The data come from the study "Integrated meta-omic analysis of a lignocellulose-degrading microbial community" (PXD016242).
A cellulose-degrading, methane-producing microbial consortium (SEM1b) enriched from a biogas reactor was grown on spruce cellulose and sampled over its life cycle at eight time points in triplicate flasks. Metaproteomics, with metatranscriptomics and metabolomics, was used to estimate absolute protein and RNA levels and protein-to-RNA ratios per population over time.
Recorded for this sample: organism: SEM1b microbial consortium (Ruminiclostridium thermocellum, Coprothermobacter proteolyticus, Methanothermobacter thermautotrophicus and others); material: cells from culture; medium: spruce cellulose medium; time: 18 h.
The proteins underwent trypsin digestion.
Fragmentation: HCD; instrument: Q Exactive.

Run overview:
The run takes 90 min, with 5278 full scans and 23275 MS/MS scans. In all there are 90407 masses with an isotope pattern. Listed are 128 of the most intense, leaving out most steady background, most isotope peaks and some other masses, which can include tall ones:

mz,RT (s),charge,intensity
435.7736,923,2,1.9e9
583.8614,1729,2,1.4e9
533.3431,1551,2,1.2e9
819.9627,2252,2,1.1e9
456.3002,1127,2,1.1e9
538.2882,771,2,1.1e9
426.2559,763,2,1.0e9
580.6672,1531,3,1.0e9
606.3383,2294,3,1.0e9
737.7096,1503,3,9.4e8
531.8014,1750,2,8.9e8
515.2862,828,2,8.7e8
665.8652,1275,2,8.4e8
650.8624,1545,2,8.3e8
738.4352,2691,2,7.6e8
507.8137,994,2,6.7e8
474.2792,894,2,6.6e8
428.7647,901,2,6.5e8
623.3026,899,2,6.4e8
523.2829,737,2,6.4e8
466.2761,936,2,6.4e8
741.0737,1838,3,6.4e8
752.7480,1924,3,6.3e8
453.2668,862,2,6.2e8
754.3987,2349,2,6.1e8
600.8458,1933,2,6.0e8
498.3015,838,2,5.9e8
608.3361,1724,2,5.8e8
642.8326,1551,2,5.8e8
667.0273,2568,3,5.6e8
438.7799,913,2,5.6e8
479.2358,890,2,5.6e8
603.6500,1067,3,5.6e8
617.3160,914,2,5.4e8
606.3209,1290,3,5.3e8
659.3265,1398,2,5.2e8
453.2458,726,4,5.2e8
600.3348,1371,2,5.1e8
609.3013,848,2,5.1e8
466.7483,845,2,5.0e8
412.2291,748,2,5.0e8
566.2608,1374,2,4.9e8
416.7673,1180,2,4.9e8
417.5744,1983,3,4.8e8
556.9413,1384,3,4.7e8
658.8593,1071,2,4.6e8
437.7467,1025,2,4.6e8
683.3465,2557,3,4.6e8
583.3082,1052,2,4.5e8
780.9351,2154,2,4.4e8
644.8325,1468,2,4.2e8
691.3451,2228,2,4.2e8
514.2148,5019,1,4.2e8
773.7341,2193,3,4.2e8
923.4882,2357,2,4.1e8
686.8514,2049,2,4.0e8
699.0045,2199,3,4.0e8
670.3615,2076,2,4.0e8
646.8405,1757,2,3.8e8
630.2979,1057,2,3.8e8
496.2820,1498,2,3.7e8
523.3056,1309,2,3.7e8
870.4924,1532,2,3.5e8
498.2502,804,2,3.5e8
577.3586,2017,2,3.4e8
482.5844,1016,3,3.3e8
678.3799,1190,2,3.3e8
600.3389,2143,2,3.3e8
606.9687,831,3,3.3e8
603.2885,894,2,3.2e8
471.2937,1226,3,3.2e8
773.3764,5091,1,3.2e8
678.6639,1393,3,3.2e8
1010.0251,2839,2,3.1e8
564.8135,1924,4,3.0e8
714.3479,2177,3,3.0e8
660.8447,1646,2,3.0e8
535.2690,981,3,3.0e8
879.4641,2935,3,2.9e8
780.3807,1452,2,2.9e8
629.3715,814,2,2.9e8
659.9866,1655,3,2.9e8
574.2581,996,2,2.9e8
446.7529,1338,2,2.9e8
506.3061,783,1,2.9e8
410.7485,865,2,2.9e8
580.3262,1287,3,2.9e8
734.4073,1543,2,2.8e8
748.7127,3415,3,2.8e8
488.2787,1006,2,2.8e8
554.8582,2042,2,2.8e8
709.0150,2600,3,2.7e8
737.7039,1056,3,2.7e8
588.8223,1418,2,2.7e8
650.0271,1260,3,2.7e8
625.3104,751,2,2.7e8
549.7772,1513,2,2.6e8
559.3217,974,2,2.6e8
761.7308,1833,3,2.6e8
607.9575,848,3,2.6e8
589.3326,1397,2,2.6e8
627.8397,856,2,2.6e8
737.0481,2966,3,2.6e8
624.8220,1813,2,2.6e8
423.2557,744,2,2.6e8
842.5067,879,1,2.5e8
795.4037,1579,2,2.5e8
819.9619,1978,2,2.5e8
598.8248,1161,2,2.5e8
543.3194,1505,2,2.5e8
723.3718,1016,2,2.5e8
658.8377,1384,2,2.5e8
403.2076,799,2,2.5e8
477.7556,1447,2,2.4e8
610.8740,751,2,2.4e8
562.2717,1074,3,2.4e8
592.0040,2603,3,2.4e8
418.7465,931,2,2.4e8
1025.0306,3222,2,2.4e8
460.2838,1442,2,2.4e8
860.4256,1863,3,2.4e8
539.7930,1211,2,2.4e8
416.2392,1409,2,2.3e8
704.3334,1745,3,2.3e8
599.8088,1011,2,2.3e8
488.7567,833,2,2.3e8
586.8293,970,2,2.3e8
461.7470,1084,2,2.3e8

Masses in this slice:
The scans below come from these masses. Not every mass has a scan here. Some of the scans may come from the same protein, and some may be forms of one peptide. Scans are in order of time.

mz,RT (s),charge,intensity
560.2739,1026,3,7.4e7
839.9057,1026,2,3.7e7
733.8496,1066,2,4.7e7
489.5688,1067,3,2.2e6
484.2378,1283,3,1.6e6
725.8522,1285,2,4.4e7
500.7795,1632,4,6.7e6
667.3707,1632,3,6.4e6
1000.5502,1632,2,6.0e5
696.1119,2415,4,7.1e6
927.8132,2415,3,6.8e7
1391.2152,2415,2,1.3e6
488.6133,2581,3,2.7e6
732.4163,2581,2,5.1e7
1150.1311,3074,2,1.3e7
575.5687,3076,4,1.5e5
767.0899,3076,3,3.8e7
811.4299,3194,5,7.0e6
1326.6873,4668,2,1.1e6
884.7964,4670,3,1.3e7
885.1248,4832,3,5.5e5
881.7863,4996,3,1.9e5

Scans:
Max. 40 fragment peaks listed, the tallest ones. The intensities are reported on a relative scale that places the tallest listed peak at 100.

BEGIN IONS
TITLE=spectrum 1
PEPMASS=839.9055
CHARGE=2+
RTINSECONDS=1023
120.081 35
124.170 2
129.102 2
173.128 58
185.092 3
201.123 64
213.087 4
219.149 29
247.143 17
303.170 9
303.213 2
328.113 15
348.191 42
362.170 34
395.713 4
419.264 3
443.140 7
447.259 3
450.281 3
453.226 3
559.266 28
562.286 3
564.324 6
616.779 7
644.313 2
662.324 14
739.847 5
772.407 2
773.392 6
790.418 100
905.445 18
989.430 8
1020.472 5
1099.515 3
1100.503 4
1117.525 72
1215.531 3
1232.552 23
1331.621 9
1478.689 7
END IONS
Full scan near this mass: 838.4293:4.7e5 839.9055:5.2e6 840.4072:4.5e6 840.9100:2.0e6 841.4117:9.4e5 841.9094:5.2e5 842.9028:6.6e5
Candidate: TVFVDPDDPENFRK, 99%
Source protein: O-acetylhomoserine/O-acetylserine sulfhydrylase (Cthe_1842, A3DGI4, Acetivibrio thermocellus)
Ion assignments:
790.418: y6
1117.525: y9
201.123: b2
173.128: a2
348.191: b3
120.081: immonium F
362.170: int. FVD
219.149: int. VF-CO
559.266: y9(2+)
1232.552: y10
905.445: y7
247.143: int. VF
328.113: int. DPD
1331.621: y11
1478.689: y12
443.140: int. DPDD
616.779: y10(2+)
564.324: y4
773.392: y6-NH3
739.847: y12(2+)
1020.472: y8
213.087: int. DP
1100.503: y9-NH3
447.259: b4
562.286: b5
419.264: a4
450.281: y3
453.226: y7(2+)
1215.531: y10-NH3
1099.515: y9-H2O
185.092: int. DP-CO
644.313: int. PENFR
303.213: y2
129.102: y1-H2O
772.407: y6-H2O

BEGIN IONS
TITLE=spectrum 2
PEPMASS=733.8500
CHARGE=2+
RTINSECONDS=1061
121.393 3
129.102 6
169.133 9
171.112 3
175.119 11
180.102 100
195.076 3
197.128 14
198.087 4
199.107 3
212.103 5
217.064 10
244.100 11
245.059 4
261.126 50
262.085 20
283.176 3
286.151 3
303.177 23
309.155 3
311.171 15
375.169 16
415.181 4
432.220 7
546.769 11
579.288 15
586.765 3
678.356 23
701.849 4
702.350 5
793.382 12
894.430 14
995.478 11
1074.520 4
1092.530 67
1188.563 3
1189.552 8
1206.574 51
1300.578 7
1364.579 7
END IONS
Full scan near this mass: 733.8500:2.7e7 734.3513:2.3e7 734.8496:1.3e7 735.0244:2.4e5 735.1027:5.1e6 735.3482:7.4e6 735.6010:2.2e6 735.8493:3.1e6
Candidate: IM[Oxidation]NPTTDVFEQR, 99%
Source protein: O-acetylhomoserine/O-acetylserine sulfhydrylase (Cthe_1842, A3DGI4, Acetivibrio thermocellus)
Ion assignments:
1092.530: y9
1206.574: y10
261.126: b2
303.177: y2
678.356: y5
262.085: int. M[Oxidation]N
375.169: b3
579.288: y4
311.171: b3-CH4SO
894.430: y7
197.128: b2-CH4SO
793.382: y6
995.478: y8
546.769: y9(2+)
175.119: y1
1189.552: y10-NH3
432.220: y3
212.103: int. NP
702.350: parent-CH4SO(2+) 13C
701.849: parent-CH4SO(2+)
415.181: int. PTTD
1074.520: y9-H2O
199.107: int. PT
1188.563: y10-H2O
286.151: y2-NH3
171.112: int. PT-CO

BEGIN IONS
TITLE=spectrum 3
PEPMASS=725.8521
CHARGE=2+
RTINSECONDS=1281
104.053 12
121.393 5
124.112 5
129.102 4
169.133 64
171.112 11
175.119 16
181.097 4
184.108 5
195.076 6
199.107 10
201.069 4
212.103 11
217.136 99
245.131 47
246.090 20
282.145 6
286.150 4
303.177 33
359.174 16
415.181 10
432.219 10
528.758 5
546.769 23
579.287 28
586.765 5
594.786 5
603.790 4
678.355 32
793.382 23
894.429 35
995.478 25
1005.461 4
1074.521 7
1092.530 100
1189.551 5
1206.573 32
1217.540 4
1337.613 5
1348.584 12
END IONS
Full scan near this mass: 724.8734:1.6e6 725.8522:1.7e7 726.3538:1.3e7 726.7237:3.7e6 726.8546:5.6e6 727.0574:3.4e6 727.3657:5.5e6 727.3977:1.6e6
Against scan 2, the neutral mass is about 16.00 Da lighter. The peaks in common include that scan's y4, y5, y6, y7, y8, y9, y9(2+) and y10. Shifted by that mass: that scan's b2 to 245.131, b3 to 359.174.
Candidate: IMNPTTDVFEQR, 99%
Source protein: O-acetylhomoserine/O-acetylserine sulfhydrylase (Cthe_1842, A3DGI4, Acetivibrio thermocellus)
Ion assignments:
1092.530: y9
217.136: a2
245.131: b2
894.429: y7
303.177: y2
678.355: y5
1206.573: y10
579.287: y4
995.478: y8
546.769: y9(2+)
793.382: y6
246.090: int. MN
359.174: b3
175.119: y1
104.053: immonium M
212.103: int. NP
171.112: int. PT-CO
199.107: int. PT
415.181: int. PTTD
432.219: y3
1074.521: y9-H2O
1337.613: y11
594.786: y10-H2O(2+)
184.108: int. NP-CO
1189.551: y10-NH3
181.097: int. PT-H2O
603.790: y10(2+)
286.150: y2-NH3

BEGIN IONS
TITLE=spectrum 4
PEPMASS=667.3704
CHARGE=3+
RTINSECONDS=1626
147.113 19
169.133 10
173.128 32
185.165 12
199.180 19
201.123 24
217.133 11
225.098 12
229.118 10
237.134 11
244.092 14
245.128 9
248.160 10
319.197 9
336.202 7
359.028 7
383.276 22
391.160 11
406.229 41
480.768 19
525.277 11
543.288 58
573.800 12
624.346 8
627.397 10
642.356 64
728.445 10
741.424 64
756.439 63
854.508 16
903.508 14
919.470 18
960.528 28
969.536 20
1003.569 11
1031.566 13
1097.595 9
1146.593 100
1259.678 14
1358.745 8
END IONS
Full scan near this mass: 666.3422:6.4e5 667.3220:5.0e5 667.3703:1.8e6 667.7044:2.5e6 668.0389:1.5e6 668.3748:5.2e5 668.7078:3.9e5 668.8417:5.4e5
Candidate: LIRPFEFGADIVVHSATK, 99%
Source protein: O-acetylhomoserine/O-acetylserine sulfhydrylase (Cthe_1842, A3DGI4, Acetivibrio thermocellus)
Ion assignments:
1146.593: b10
642.356: y6
741.424: y7
756.439: b6
543.288: y5
406.229: y4
960.528: b8
201.123: int. DI-CO
383.276: b3
969.536: y9
199.180: a2
147.113: y1
480.768: b8(2+)
854.508: y8
1259.678: b11
244.092: int. GAD
903.508: b7
1031.566: b9
573.800: b10(2+)
225.098: int. HS
237.134: int. VH
525.277: y5-H2O
217.133: int. PF-CO
1003.569: a9
391.160: int. FGAD
728.445: a6
229.118: int. DI
248.160: y2
627.397: b5
1097.595: y11
319.197: y3
245.128: int. PF
624.346: y6-H2O
1358.745: b12
336.202: int. VVH

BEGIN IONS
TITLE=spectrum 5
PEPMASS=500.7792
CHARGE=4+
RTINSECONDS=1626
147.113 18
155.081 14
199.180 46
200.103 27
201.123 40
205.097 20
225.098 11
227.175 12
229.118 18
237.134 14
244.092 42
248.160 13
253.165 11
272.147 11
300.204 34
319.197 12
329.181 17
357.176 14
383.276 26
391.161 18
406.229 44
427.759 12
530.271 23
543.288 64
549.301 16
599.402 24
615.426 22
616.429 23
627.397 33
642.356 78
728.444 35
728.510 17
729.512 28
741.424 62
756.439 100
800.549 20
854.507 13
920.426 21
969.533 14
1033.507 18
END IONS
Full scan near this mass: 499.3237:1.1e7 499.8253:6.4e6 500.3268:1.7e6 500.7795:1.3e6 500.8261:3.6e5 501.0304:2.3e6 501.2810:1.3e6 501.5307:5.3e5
The same neutral mass as scan 4, at another charge and at about the same time. Shared peaks include that scan's y2, y3, y4, y5, y6, y7, y8 and y9.
Candidate: LIRPFEFGADIVVHSATK, 99%
Source protein: O-acetylhomoserine/O-acetylserine sulfhydrylase (Cthe_1842, A3DGI4, Acetivibrio thermocellus)
Ion assignments:
756.439: b6
642.356: y6
543.288: y5
741.424: y7
199.180: a2
406.229: y4
244.092: int. GAD
201.123: int. DI-CO
728.444: a6
627.397: b5
383.276: b3
599.402: a5
530.271: int. RPFE
205.097: int. FG
391.161: int. FGAD
147.113: y1
229.118: int. DI
549.301: y11(2+)
357.176: int. GADI
237.134: int. VH
969.533: y9
854.507: y8
248.160: y2
427.759: y8(2+)
319.197: y3
227.175: b2
272.147: y5(2+)
225.098: int. HS

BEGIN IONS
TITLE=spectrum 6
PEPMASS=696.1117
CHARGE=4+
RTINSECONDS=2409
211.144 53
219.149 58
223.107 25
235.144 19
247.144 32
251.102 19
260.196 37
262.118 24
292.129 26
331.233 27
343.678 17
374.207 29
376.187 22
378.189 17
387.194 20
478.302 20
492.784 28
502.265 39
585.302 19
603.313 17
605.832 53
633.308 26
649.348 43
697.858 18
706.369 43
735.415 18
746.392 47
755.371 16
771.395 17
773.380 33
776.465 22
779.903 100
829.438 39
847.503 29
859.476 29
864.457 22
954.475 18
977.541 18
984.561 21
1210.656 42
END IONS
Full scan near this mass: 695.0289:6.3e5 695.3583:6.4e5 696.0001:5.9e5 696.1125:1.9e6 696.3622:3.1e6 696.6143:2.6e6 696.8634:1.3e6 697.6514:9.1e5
Candidate: AVPIYQTTSYVFNSPEHAANLFALK, 99%
Source protein: O-acetylhomoserine/O-acetylserine sulfhydrylase (Cthe_1842, A3DGI4, Acetivibrio thermocellus)
Ion assignments:
779.903: y14(2+)
219.149: int. VF-CO
605.832: y11(2+)
211.144: int. PI
649.348: y12(2+)
706.369: y13(2+)
1210.656: y11
502.265: int. PIYQ
829.438: y15(2+)
260.196: y2
247.144: int. VF
847.503: y8
374.207: int. PIY
492.784: y9(2+)
331.233: y3
292.129: int. YQ
223.107: int. SY-CO
262.118: int. FN
776.465: y7
984.561: y9
478.302: y4
251.102: int. SY
697.858: y13-NH3(2+)
771.395: y14-NH3(2+)
603.313: int. PIYQT

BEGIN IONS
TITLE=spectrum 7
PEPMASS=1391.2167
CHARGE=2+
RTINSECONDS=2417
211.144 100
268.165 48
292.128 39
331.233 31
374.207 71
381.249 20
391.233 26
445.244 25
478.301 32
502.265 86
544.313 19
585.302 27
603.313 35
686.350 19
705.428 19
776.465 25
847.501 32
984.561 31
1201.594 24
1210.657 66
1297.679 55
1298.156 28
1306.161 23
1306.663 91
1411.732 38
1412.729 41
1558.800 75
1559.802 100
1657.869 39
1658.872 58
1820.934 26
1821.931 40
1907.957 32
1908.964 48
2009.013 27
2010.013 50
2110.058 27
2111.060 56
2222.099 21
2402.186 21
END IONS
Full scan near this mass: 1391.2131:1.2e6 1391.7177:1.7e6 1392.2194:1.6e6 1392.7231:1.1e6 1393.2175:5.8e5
The same neutral mass as scan 6, at another charge and at about the same time. Shared peaks include that scan's y3, y4, y7, y8, y9 and y11.
Candidate: AVPIYQTTSYVFNSPEHAANLFALK, 99%
Source protein: O-acetylhomoserine/O-acetylserine sulfhydrylase (Cthe_1842, A3DGI4, Acetivibrio thermocellus)
Ion assignments:
1559.802: y14 13C
502.265: int. PIYQ
1558.800: y14
374.207: int. PIY
1210.657: y11
1658.872: y15 13C
2111.060: y19 13C
1297.679: y12
2010.013: y18 13C
1908.964: y17 13C
268.165: b3
1412.729: y13 13C
1821.931: y16 13C
1657.869: y15
1411.732: y13
603.313: int. PIYQT
1907.957: y17
478.301: y4
847.501: y8
984.561: y9
331.233: y3
2009.013: y18
2110.058: y19
1820.934: y16
776.465: y7
1306.161: y23(2+)
381.249: b4
705.428: y6
544.313: b5

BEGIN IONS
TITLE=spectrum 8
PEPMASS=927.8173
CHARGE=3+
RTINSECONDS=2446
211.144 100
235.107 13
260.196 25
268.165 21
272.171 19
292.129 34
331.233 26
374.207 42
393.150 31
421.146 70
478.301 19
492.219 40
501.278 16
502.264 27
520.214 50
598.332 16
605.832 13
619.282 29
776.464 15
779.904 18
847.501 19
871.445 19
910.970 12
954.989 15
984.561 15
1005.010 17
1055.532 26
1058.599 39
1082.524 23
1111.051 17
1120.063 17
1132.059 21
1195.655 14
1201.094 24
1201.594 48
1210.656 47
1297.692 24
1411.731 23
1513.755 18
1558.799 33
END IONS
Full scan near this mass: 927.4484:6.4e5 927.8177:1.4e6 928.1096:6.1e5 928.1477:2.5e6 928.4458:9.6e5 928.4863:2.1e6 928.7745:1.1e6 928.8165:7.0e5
Same neutral mass as scan 7, in a different charge state and at about the same time. Recurring here: that scan's y4, y7, y8, y9, y11, y12, y13 and y14.
Candidate: AVPIYQTTSYVFNSPEHAANLFALK, 99%
Source protein: O-acetylhomoserine/O-acetylserine sulfhydrylase (Cthe_1842, A3DGI4, Acetivibrio thermocellus)
Ion assignments:
1201.594: y21(2+) 13C
1210.656: y11
374.207: int. PIY
1558.799: y14
502.264: int. PIYQ
1055.532: y19(2+)
331.233: y3
260.196: y2
1297.692: y12
1201.094: y21(2+)
1411.731: y13
268.165: b3
478.301: y4
847.501: y8
779.904: y14(2+)
1005.010: y18(2+)
1111.051: y20-NH3(2+)
776.464: y7
984.561: y9
605.832: y11(2+)
910.970: y16(2+)

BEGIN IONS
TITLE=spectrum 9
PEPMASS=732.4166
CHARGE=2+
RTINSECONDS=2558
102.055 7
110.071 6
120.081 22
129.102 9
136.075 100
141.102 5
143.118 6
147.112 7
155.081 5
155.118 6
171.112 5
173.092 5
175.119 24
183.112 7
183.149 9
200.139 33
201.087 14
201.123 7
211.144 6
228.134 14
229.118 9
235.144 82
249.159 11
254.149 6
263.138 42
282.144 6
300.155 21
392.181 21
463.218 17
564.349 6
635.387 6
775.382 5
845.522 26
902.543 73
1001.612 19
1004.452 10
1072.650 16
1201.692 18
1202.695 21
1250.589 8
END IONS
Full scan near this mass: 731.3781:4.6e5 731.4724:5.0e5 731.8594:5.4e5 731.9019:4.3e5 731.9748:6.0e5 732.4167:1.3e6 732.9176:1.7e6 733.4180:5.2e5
Candidate: YVEAVGPLAYIIR, 99%
Source protein: O-acetylhomoserine/O-acetylserine sulfhydrylase (Cthe_1842, A3DGI4, Acetivibrio thermocellus)
Ion assignments:
136.075: immonium Y
235.144: a2
902.543: y8
263.138: b2
845.522: y7
175.119: y1
300.155: int. VEA
392.181: b3
1202.695: y11 13C
1001.612: y9
1201.692: y11
463.218: b4
1072.650: y10
201.087: int. EA
228.134: int. AVG
229.118: int. VE
183.149: int. PL-CO
201.123: int. VE-CO
102.055: immonium E
254.149: int. VGP
211.144: int. PL
635.387: y5
143.118: int. AV-CO
564.349: y4
282.144: int. VEA-H2O
173.092: int. EA-CO
171.112: int. AV
155.081: int. GP

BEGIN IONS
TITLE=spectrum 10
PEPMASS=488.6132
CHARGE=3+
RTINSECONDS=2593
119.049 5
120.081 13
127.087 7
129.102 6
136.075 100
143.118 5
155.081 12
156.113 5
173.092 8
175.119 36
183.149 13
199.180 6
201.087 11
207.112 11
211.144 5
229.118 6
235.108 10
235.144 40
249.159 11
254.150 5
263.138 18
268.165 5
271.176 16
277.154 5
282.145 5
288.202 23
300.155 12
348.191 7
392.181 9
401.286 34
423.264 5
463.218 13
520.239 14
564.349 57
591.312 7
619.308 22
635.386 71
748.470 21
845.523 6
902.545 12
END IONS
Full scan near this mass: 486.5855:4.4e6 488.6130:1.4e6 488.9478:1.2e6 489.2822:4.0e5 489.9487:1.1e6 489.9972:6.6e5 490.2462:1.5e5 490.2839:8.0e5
Same neutral mass as scan 9, in a different charge state. Recurring here: that scan's b2, b3, b4, y1, y4, y5, y7 and y8.
Candidate: YVEAVGPLAYIIR, 99%
Source protein: O-acetylhomoserine/O-acetylserine sulfhydrylase (Cthe_1842, A3DGI4, Acetivibrio thermocellus)
Ion assignments:
136.075: immonium Y
635.386: y5
564.349: y4
235.144: a2
175.119: y1
401.286: y3
288.202: y2
619.308: b6
748.470: y6
263.138: b2
271.176: y2-NH3
463.218: b4
183.149: int. PL-CO
902.545: y8
155.081: int. GP
300.155: int. VEA
201.087: int. EA
207.112: int. AY-CO
249.159: int. YI-CO
235.108: int. AY
392.181: b3
173.092: int. EA-CO
127.087: int. GP-CO
591.312: a6
348.191: int. LAY
845.523: y7
229.118: int. VE
211.144: int. PL
277.154: int. YI
423.264: y7(2+)
254.150: int. VGP
268.165: int. GPL
282.145: int. VEA-H2O

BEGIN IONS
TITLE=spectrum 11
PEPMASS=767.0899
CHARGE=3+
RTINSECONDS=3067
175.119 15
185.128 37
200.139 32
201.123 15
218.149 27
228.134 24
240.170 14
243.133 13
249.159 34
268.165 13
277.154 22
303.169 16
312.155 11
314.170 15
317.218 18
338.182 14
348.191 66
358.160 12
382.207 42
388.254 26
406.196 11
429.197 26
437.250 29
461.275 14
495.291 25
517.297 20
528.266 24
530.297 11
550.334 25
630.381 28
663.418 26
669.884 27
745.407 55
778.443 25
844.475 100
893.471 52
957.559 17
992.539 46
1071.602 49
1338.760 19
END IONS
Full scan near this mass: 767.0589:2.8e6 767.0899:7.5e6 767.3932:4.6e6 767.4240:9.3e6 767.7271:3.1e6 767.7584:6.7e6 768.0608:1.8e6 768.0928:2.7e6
Candidate: ALYIESLGNPGINIVDIEAVAK, 99%
Source protein: O-acetylhomoserine/O-acetylserine sulfhydrylase (Cthe_1842, A3DGI4, Acetivibrio thermocellus)
Ion assignments:
844.475: y8
348.191: b3
745.407: y7
1071.602: y10
382.207: int. LGNP
185.128: b2
249.159: int. LY-CO
200.139: y2-H2O
630.381: y6
218.149: y2
669.884: y13(2+)
429.197: int. DIEA
388.254: y4
495.291: int. PGINI
228.134: int. IN
277.154: int. LY
517.297: y5
1338.760: y13
317.218: y3
957.559: y9
201.123: y2-NH3
314.170: int. IEA
461.275: b4
268.165: int. PGI
243.133: int. IE
358.160: int. DIE
406.196: int. YIE
Probable second peptide in the scan: AAYTMLLNESGGVVDDLIVYR (3+, m/z 767.06): y1 175.119, y2 338.182, y3 437.250, y4 550.334, y5 663.418, y6 778.443, y7 893.471, y8 992.539

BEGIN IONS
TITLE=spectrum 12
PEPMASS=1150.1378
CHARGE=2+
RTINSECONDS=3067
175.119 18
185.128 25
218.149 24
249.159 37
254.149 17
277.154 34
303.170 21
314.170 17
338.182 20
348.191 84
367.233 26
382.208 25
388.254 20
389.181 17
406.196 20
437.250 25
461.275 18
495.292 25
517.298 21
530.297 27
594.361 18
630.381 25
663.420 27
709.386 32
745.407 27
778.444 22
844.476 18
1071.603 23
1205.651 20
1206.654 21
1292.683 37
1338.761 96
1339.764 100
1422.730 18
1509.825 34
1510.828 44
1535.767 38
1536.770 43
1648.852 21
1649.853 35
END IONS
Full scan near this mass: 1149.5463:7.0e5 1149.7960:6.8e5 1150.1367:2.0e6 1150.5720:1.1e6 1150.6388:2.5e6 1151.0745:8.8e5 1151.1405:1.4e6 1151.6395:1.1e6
Same neutral mass as scan 11, at another charge and at about the same time. The peaks in common include scan 11's y2, y4, y5, y6, y7, y8, y10 and y13.
Candidate: ALYIESLGNPGINIVDIEAVAK, 90%
Source protein: O-acetylhomoserine/O-acetylserine sulfhydrylase (Cthe_1842, A3DGI4, Acetivibrio thermocellus)
Ion assignments:
1339.764: y13 13C
1338.761: y13
348.191: b3
1510.828: y15 13C
1509.825: y15
745.407: y7
185.128: b2
495.292: int. PGINI
630.381: y6
382.208: int. LGNP
218.149: y2
1071.603: y10
517.298: y5
406.196: int. YIE
388.254: y4
594.361: int. PGINIV
844.476: y8
461.275: b4
314.170: int. IEA
Probable second peptide in the scan: AAYTMLLNESGGVVDDLIVYR (2+, m/z 1150.09): y1 175.119, y2 338.182, y3 437.250, y5 663.420, y6 778.444, y11 1205.651, y12 1292.683, y14 1535.767, y15 1648.852

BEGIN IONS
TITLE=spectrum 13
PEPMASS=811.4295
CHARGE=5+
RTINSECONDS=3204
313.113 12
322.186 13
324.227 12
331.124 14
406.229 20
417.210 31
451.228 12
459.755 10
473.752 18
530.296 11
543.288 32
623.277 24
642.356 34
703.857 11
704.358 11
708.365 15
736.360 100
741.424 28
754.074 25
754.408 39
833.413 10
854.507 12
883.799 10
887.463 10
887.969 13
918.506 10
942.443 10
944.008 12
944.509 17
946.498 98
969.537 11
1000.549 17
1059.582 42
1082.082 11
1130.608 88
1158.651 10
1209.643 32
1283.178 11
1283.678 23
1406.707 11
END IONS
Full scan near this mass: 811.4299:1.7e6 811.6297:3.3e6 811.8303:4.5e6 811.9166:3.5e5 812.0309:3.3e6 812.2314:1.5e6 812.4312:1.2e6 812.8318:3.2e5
Compared with scan 4, this peptide measures about 2053.02 Da heavier. The peaks in common include scan 4's y4, y5, y6, y7, y8 and y9.
Candidate: IAHEN[Deamidated]GIPLIVDNTFGTPYLIRPFEFGADIVVHSATK, 95%
Source protein: O-acetylhomoserine/O-acetylserine sulfhydrylase (Cthe_1842, A3DGI4, Acetivibrio thermocellus)
Ion assignments:
736.360: b7
946.498: b9
1130.608: y20(2+)
1059.582: b10
754.408: y20(3+) 13C
642.356: y6
1209.643: y22(2+)
543.288: y5
417.210: b8(2+)
741.424: y7
754.074: y20(3+)
623.277: b6
1283.678: y23(2+) 13C
406.229: y4
473.752: b9(2+)
944.509: y17(2+) 13C
1000.549: y18(2+)
708.365: a7
331.124: int. DNT
887.969: y16(2+) 13C
322.186: b3
313.113: int. DNT-H2O
854.507: y8
324.227: int. IPL
944.008: y17(2+)
451.228: b4
1082.082: y19(2+)
1283.178: y23(2+)
530.296: b10(2+)
969.537: y9
918.506: a9
887.463: y16(2+)
1158.651: b11
833.413: b8

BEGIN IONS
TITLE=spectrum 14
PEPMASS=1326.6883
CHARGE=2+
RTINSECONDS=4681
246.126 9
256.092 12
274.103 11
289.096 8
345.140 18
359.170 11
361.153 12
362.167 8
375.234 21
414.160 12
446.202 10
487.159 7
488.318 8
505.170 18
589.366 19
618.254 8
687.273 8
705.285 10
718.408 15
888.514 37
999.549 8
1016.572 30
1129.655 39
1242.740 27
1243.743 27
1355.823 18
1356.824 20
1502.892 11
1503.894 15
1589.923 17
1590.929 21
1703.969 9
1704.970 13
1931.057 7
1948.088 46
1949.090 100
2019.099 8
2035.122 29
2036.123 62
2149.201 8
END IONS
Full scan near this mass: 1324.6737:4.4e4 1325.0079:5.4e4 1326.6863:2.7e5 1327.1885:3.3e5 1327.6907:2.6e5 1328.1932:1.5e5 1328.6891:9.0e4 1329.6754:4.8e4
Candidate: DTGAC[Carbamidomethyl]ISPFNSFLLLQGLETLSLR, 99%
Source protein: O-acetylhomoserine/O-acetylserine sulfhydrylase (Cthe_1842, A3DGI4, Acetivibrio thermocellus)
Ion assignments:
1949.090: y17 13C
2036.123: y18 13C
1948.088: y17
1129.655: y10
888.514: y8
1016.572: y9
2035.122: y18
1243.743: y11 13C
1242.740: y11
1590.929: y14 13C
375.234: y3
1356.824: y12 13C
589.366: y5
345.140: b4
505.170: b5
1355.823: y12
1589.923: y14
1503.894: y13 13C
718.408: y6
1704.970: y15 13C
361.153: int. C[Carbamidomethyl]IS
256.092: b3-H2O
1502.892: y13
274.103: b3
359.170: int. PFN
705.285: b7
446.202: int. SPFN
1703.969: y15
289.096: int. GAC[Carbamidomethyl]
999.549: y9-NH3
687.273: b7-H2O
618.254: b6
488.318: y4
1931.057: y17-NH3
487.159: b5-H2O

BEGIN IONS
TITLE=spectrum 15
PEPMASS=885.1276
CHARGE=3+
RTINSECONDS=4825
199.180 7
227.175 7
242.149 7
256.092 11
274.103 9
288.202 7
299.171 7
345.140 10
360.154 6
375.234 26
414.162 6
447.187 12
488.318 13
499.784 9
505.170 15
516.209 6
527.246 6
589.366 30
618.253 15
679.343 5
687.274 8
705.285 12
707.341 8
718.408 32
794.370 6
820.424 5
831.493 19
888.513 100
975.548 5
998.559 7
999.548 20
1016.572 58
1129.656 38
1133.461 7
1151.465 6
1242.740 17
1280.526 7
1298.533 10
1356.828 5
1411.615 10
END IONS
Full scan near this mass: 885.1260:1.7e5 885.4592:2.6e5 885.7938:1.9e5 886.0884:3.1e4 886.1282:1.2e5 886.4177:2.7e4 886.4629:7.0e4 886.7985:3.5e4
Relative to scan 14, this peptide measures about 1.00 Da heavier. Recurring here: that scan's y3, y4, y5, y6, y8, y9, y10 and y11.
Candidate: DTGAC[Carbamidomethyl]ISPFN[Deamidated]SFLLLQGLETLSLR, 90%
Source protein: O-acetylhomoserine/O-acetylserine sulfhydrylase (Cthe_1842, A3DGI4, Acetivibrio thermocellus)
Ion assignments:
888.513: y8
1016.572: y9
1129.656: y10
718.408: y6
589.366: y5
375.234: y3
999.548: y9-NH3
831.493: y7
1242.740: y11
505.170: b5
618.253: b6
488.318: y4
447.187: int. SPFN[Deamidated]
705.285: b7
256.092: b3-H2O
1411.615: b13
345.140: b4
1298.533: b12
274.103: b3
499.784: y9-H2O(2+)
707.341: int. PFN[Deamidated]SFL
687.274: b7-H2O
998.559: y9-H2O
288.202: y2
1133.461: b11-H2O
1280.526: b12-H2O
299.171: int. LQG
242.149: int. LQ
227.175: int. LL
199.180: int. LL-CO
360.154: int. PFN[Deamidated]
1151.465: b11

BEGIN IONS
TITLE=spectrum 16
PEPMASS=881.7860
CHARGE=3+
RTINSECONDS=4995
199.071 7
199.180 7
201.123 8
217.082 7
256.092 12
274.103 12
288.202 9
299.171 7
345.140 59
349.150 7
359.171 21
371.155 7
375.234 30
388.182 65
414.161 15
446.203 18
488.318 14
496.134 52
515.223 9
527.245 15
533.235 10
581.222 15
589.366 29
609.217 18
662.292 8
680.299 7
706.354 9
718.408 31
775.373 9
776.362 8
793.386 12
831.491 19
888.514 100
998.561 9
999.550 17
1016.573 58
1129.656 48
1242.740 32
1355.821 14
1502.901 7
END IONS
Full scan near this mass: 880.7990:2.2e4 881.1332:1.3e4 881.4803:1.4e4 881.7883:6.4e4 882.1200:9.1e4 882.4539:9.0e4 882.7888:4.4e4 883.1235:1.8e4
Compared with scan 14, this peptide measures about 9.03 Da lighter. Recurring here: scan 14's y5, y6, y8, y9, y10, y11, y12 and y13. Shifted by that mass: that scan's b5 to 496.134, b6 to 609.217.
Candidate: DTGAC[Trioxidation]ISPFNSFLLLQGLETLSLR, 90%
Source protein: O-acetylhomoserine/O-acetylserine sulfhydrylase (Cthe_1842, A3DGI4, Acetivibrio thermocellus)
Ion assignments:
888.514: y8
345.140: b4
1016.573: y9
496.134: b5
1129.656: y10
1242.740: y11
718.408: y6
375.234: y3
589.366: y5
359.171: int. PFN
831.491: y7
446.203: int. SPFN
609.217: b6
999.550: y9-NH3
581.222: a6
488.318: y4
1355.821: y12
256.092: b3-H2O
274.103: b3
288.202: y2
706.354: int. PFNSFL
998.561: y9-H2O
201.123: int. IS
349.150: int. FNS
199.071: b2-H2O
1502.901: y13
299.171: int. LQG
217.082: b2

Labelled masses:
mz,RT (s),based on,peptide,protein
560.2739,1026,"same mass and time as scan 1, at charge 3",TVFVDPDDPENFRK,O-acetylhomoserine/O-acetylserine sulfhydrylase (A3DGI4)
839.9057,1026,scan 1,TVFVDPDDPENFRK,O-acetylhomoserine/O-acetylserine sulfhydrylase (A3DGI4)
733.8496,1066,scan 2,IM[Oxidation]NPTTDVFEQR,O-acetylhomoserine/O-acetylserine sulfhydrylase (A3DGI4)
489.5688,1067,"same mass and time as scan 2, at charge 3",IM[Oxidation]NPTTDVFEQR,O-acetylhomoserine/O-acetylserine sulfhydrylase (A3DGI4)
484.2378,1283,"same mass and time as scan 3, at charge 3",IMNPTTDVFEQR,O-acetylhomoserine/O-acetylserine sulfhydrylase (A3DGI4)
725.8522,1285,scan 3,IMNPTTDVFEQR,O-acetylhomoserine/O-acetylserine sulfhydrylase (A3DGI4)
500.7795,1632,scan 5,LIRPFEFGADIVVHSATK,O-acetylhomoserine/O-acetylserine sulfhydrylase (A3DGI4)
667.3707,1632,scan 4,LIRPFEFGADIVVHSATK,O-acetylhomoserine/O-acetylserine sulfhydrylase (A3DGI4)
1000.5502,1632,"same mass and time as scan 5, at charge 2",LIRPFEFGADIVVHSATK,O-acetylhomoserine/O-acetylserine sulfhydrylase (A3DGI4)
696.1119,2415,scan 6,AVPIYQTTSYVFNSPEHAANLFALK,O-acetylhomoserine/O-acetylserine sulfhydrylase (A3DGI4)
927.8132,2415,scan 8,AVPIYQTTSYVFNSPEHAANLFALK,O-acetylhomoserine/O-acetylserine sulfhydrylase (A3DGI4)
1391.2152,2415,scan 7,AVPIYQTTSYVFNSPEHAANLFALK,O-acetylhomoserine/O-acetylserine sulfhydrylase (A3DGI4)
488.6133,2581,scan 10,YVEAVGPLAYIIR,O-acetylhomoserine/O-acetylserine sulfhydrylase (A3DGI4)
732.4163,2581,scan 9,YVEAVGPLAYIIR,O-acetylhomoserine/O-acetylserine sulfhydrylase (A3DGI4)
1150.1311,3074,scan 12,ALYIESLGNPGINIVDIEAVAK,O-acetylhomoserine/O-acetylserine sulfhydrylase (A3DGI4)
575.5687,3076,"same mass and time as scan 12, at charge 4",ALYIESLGNPGINIVDIEAVAK,O-acetylhomoserine/O-acetylserine sulfhydrylase (A3DGI4)
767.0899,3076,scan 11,ALYIESLGNPGINIVDIEAVAK,O-acetylhomoserine/O-acetylserine sulfhydrylase (A3DGI4)
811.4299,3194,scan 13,IAHEN[Deamidated]GIPLIVDNTFGTPYLIRPFEFGADIVVHSATK,O-acetylhomoserine/O-acetylserine sulfhydrylase (A3DGI4)
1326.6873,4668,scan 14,DTGAC[Carbamidomethyl]ISPFNSFLLLQGLETLSLR,O-acetylhomoserine/O-acetylserine sulfhydrylase (A3DGI4)
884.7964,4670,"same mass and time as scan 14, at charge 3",DTGAC[Carbamidomethyl]ISPFNSFLLLQGLETLSLR,O-acetylhomoserine/O-acetylserine sulfhydrylase (A3DGI4)
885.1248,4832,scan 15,DTGAC[Carbamidomethyl]ISPFN[Deamidated]SFLLLQGLETLSLR,O-acetylhomoserine/O-acetylserine sulfhydrylase (A3DGI4)
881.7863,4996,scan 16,DTGAC[Trioxidation]ISPFNSFLLLQGLETLSLR,O-acetylhomoserine/O-acetylserine sulfhydrylase (A3DGI4)

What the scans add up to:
- Scans 1, 2, 3, 4, 5, 6, 7, 8, 9, 10, 11, 12, 13, 14, 15 and 16: 8 peptides of O-acetylhomoserine/O-acetylserine sulfhydrylase (Cthe_1842, A3DGI4, Acetivibrio thermocellus). These scans cover residues 27-51, 60-71, 130-143, 151-209, 251-263 and 271-294 of its 430 residues.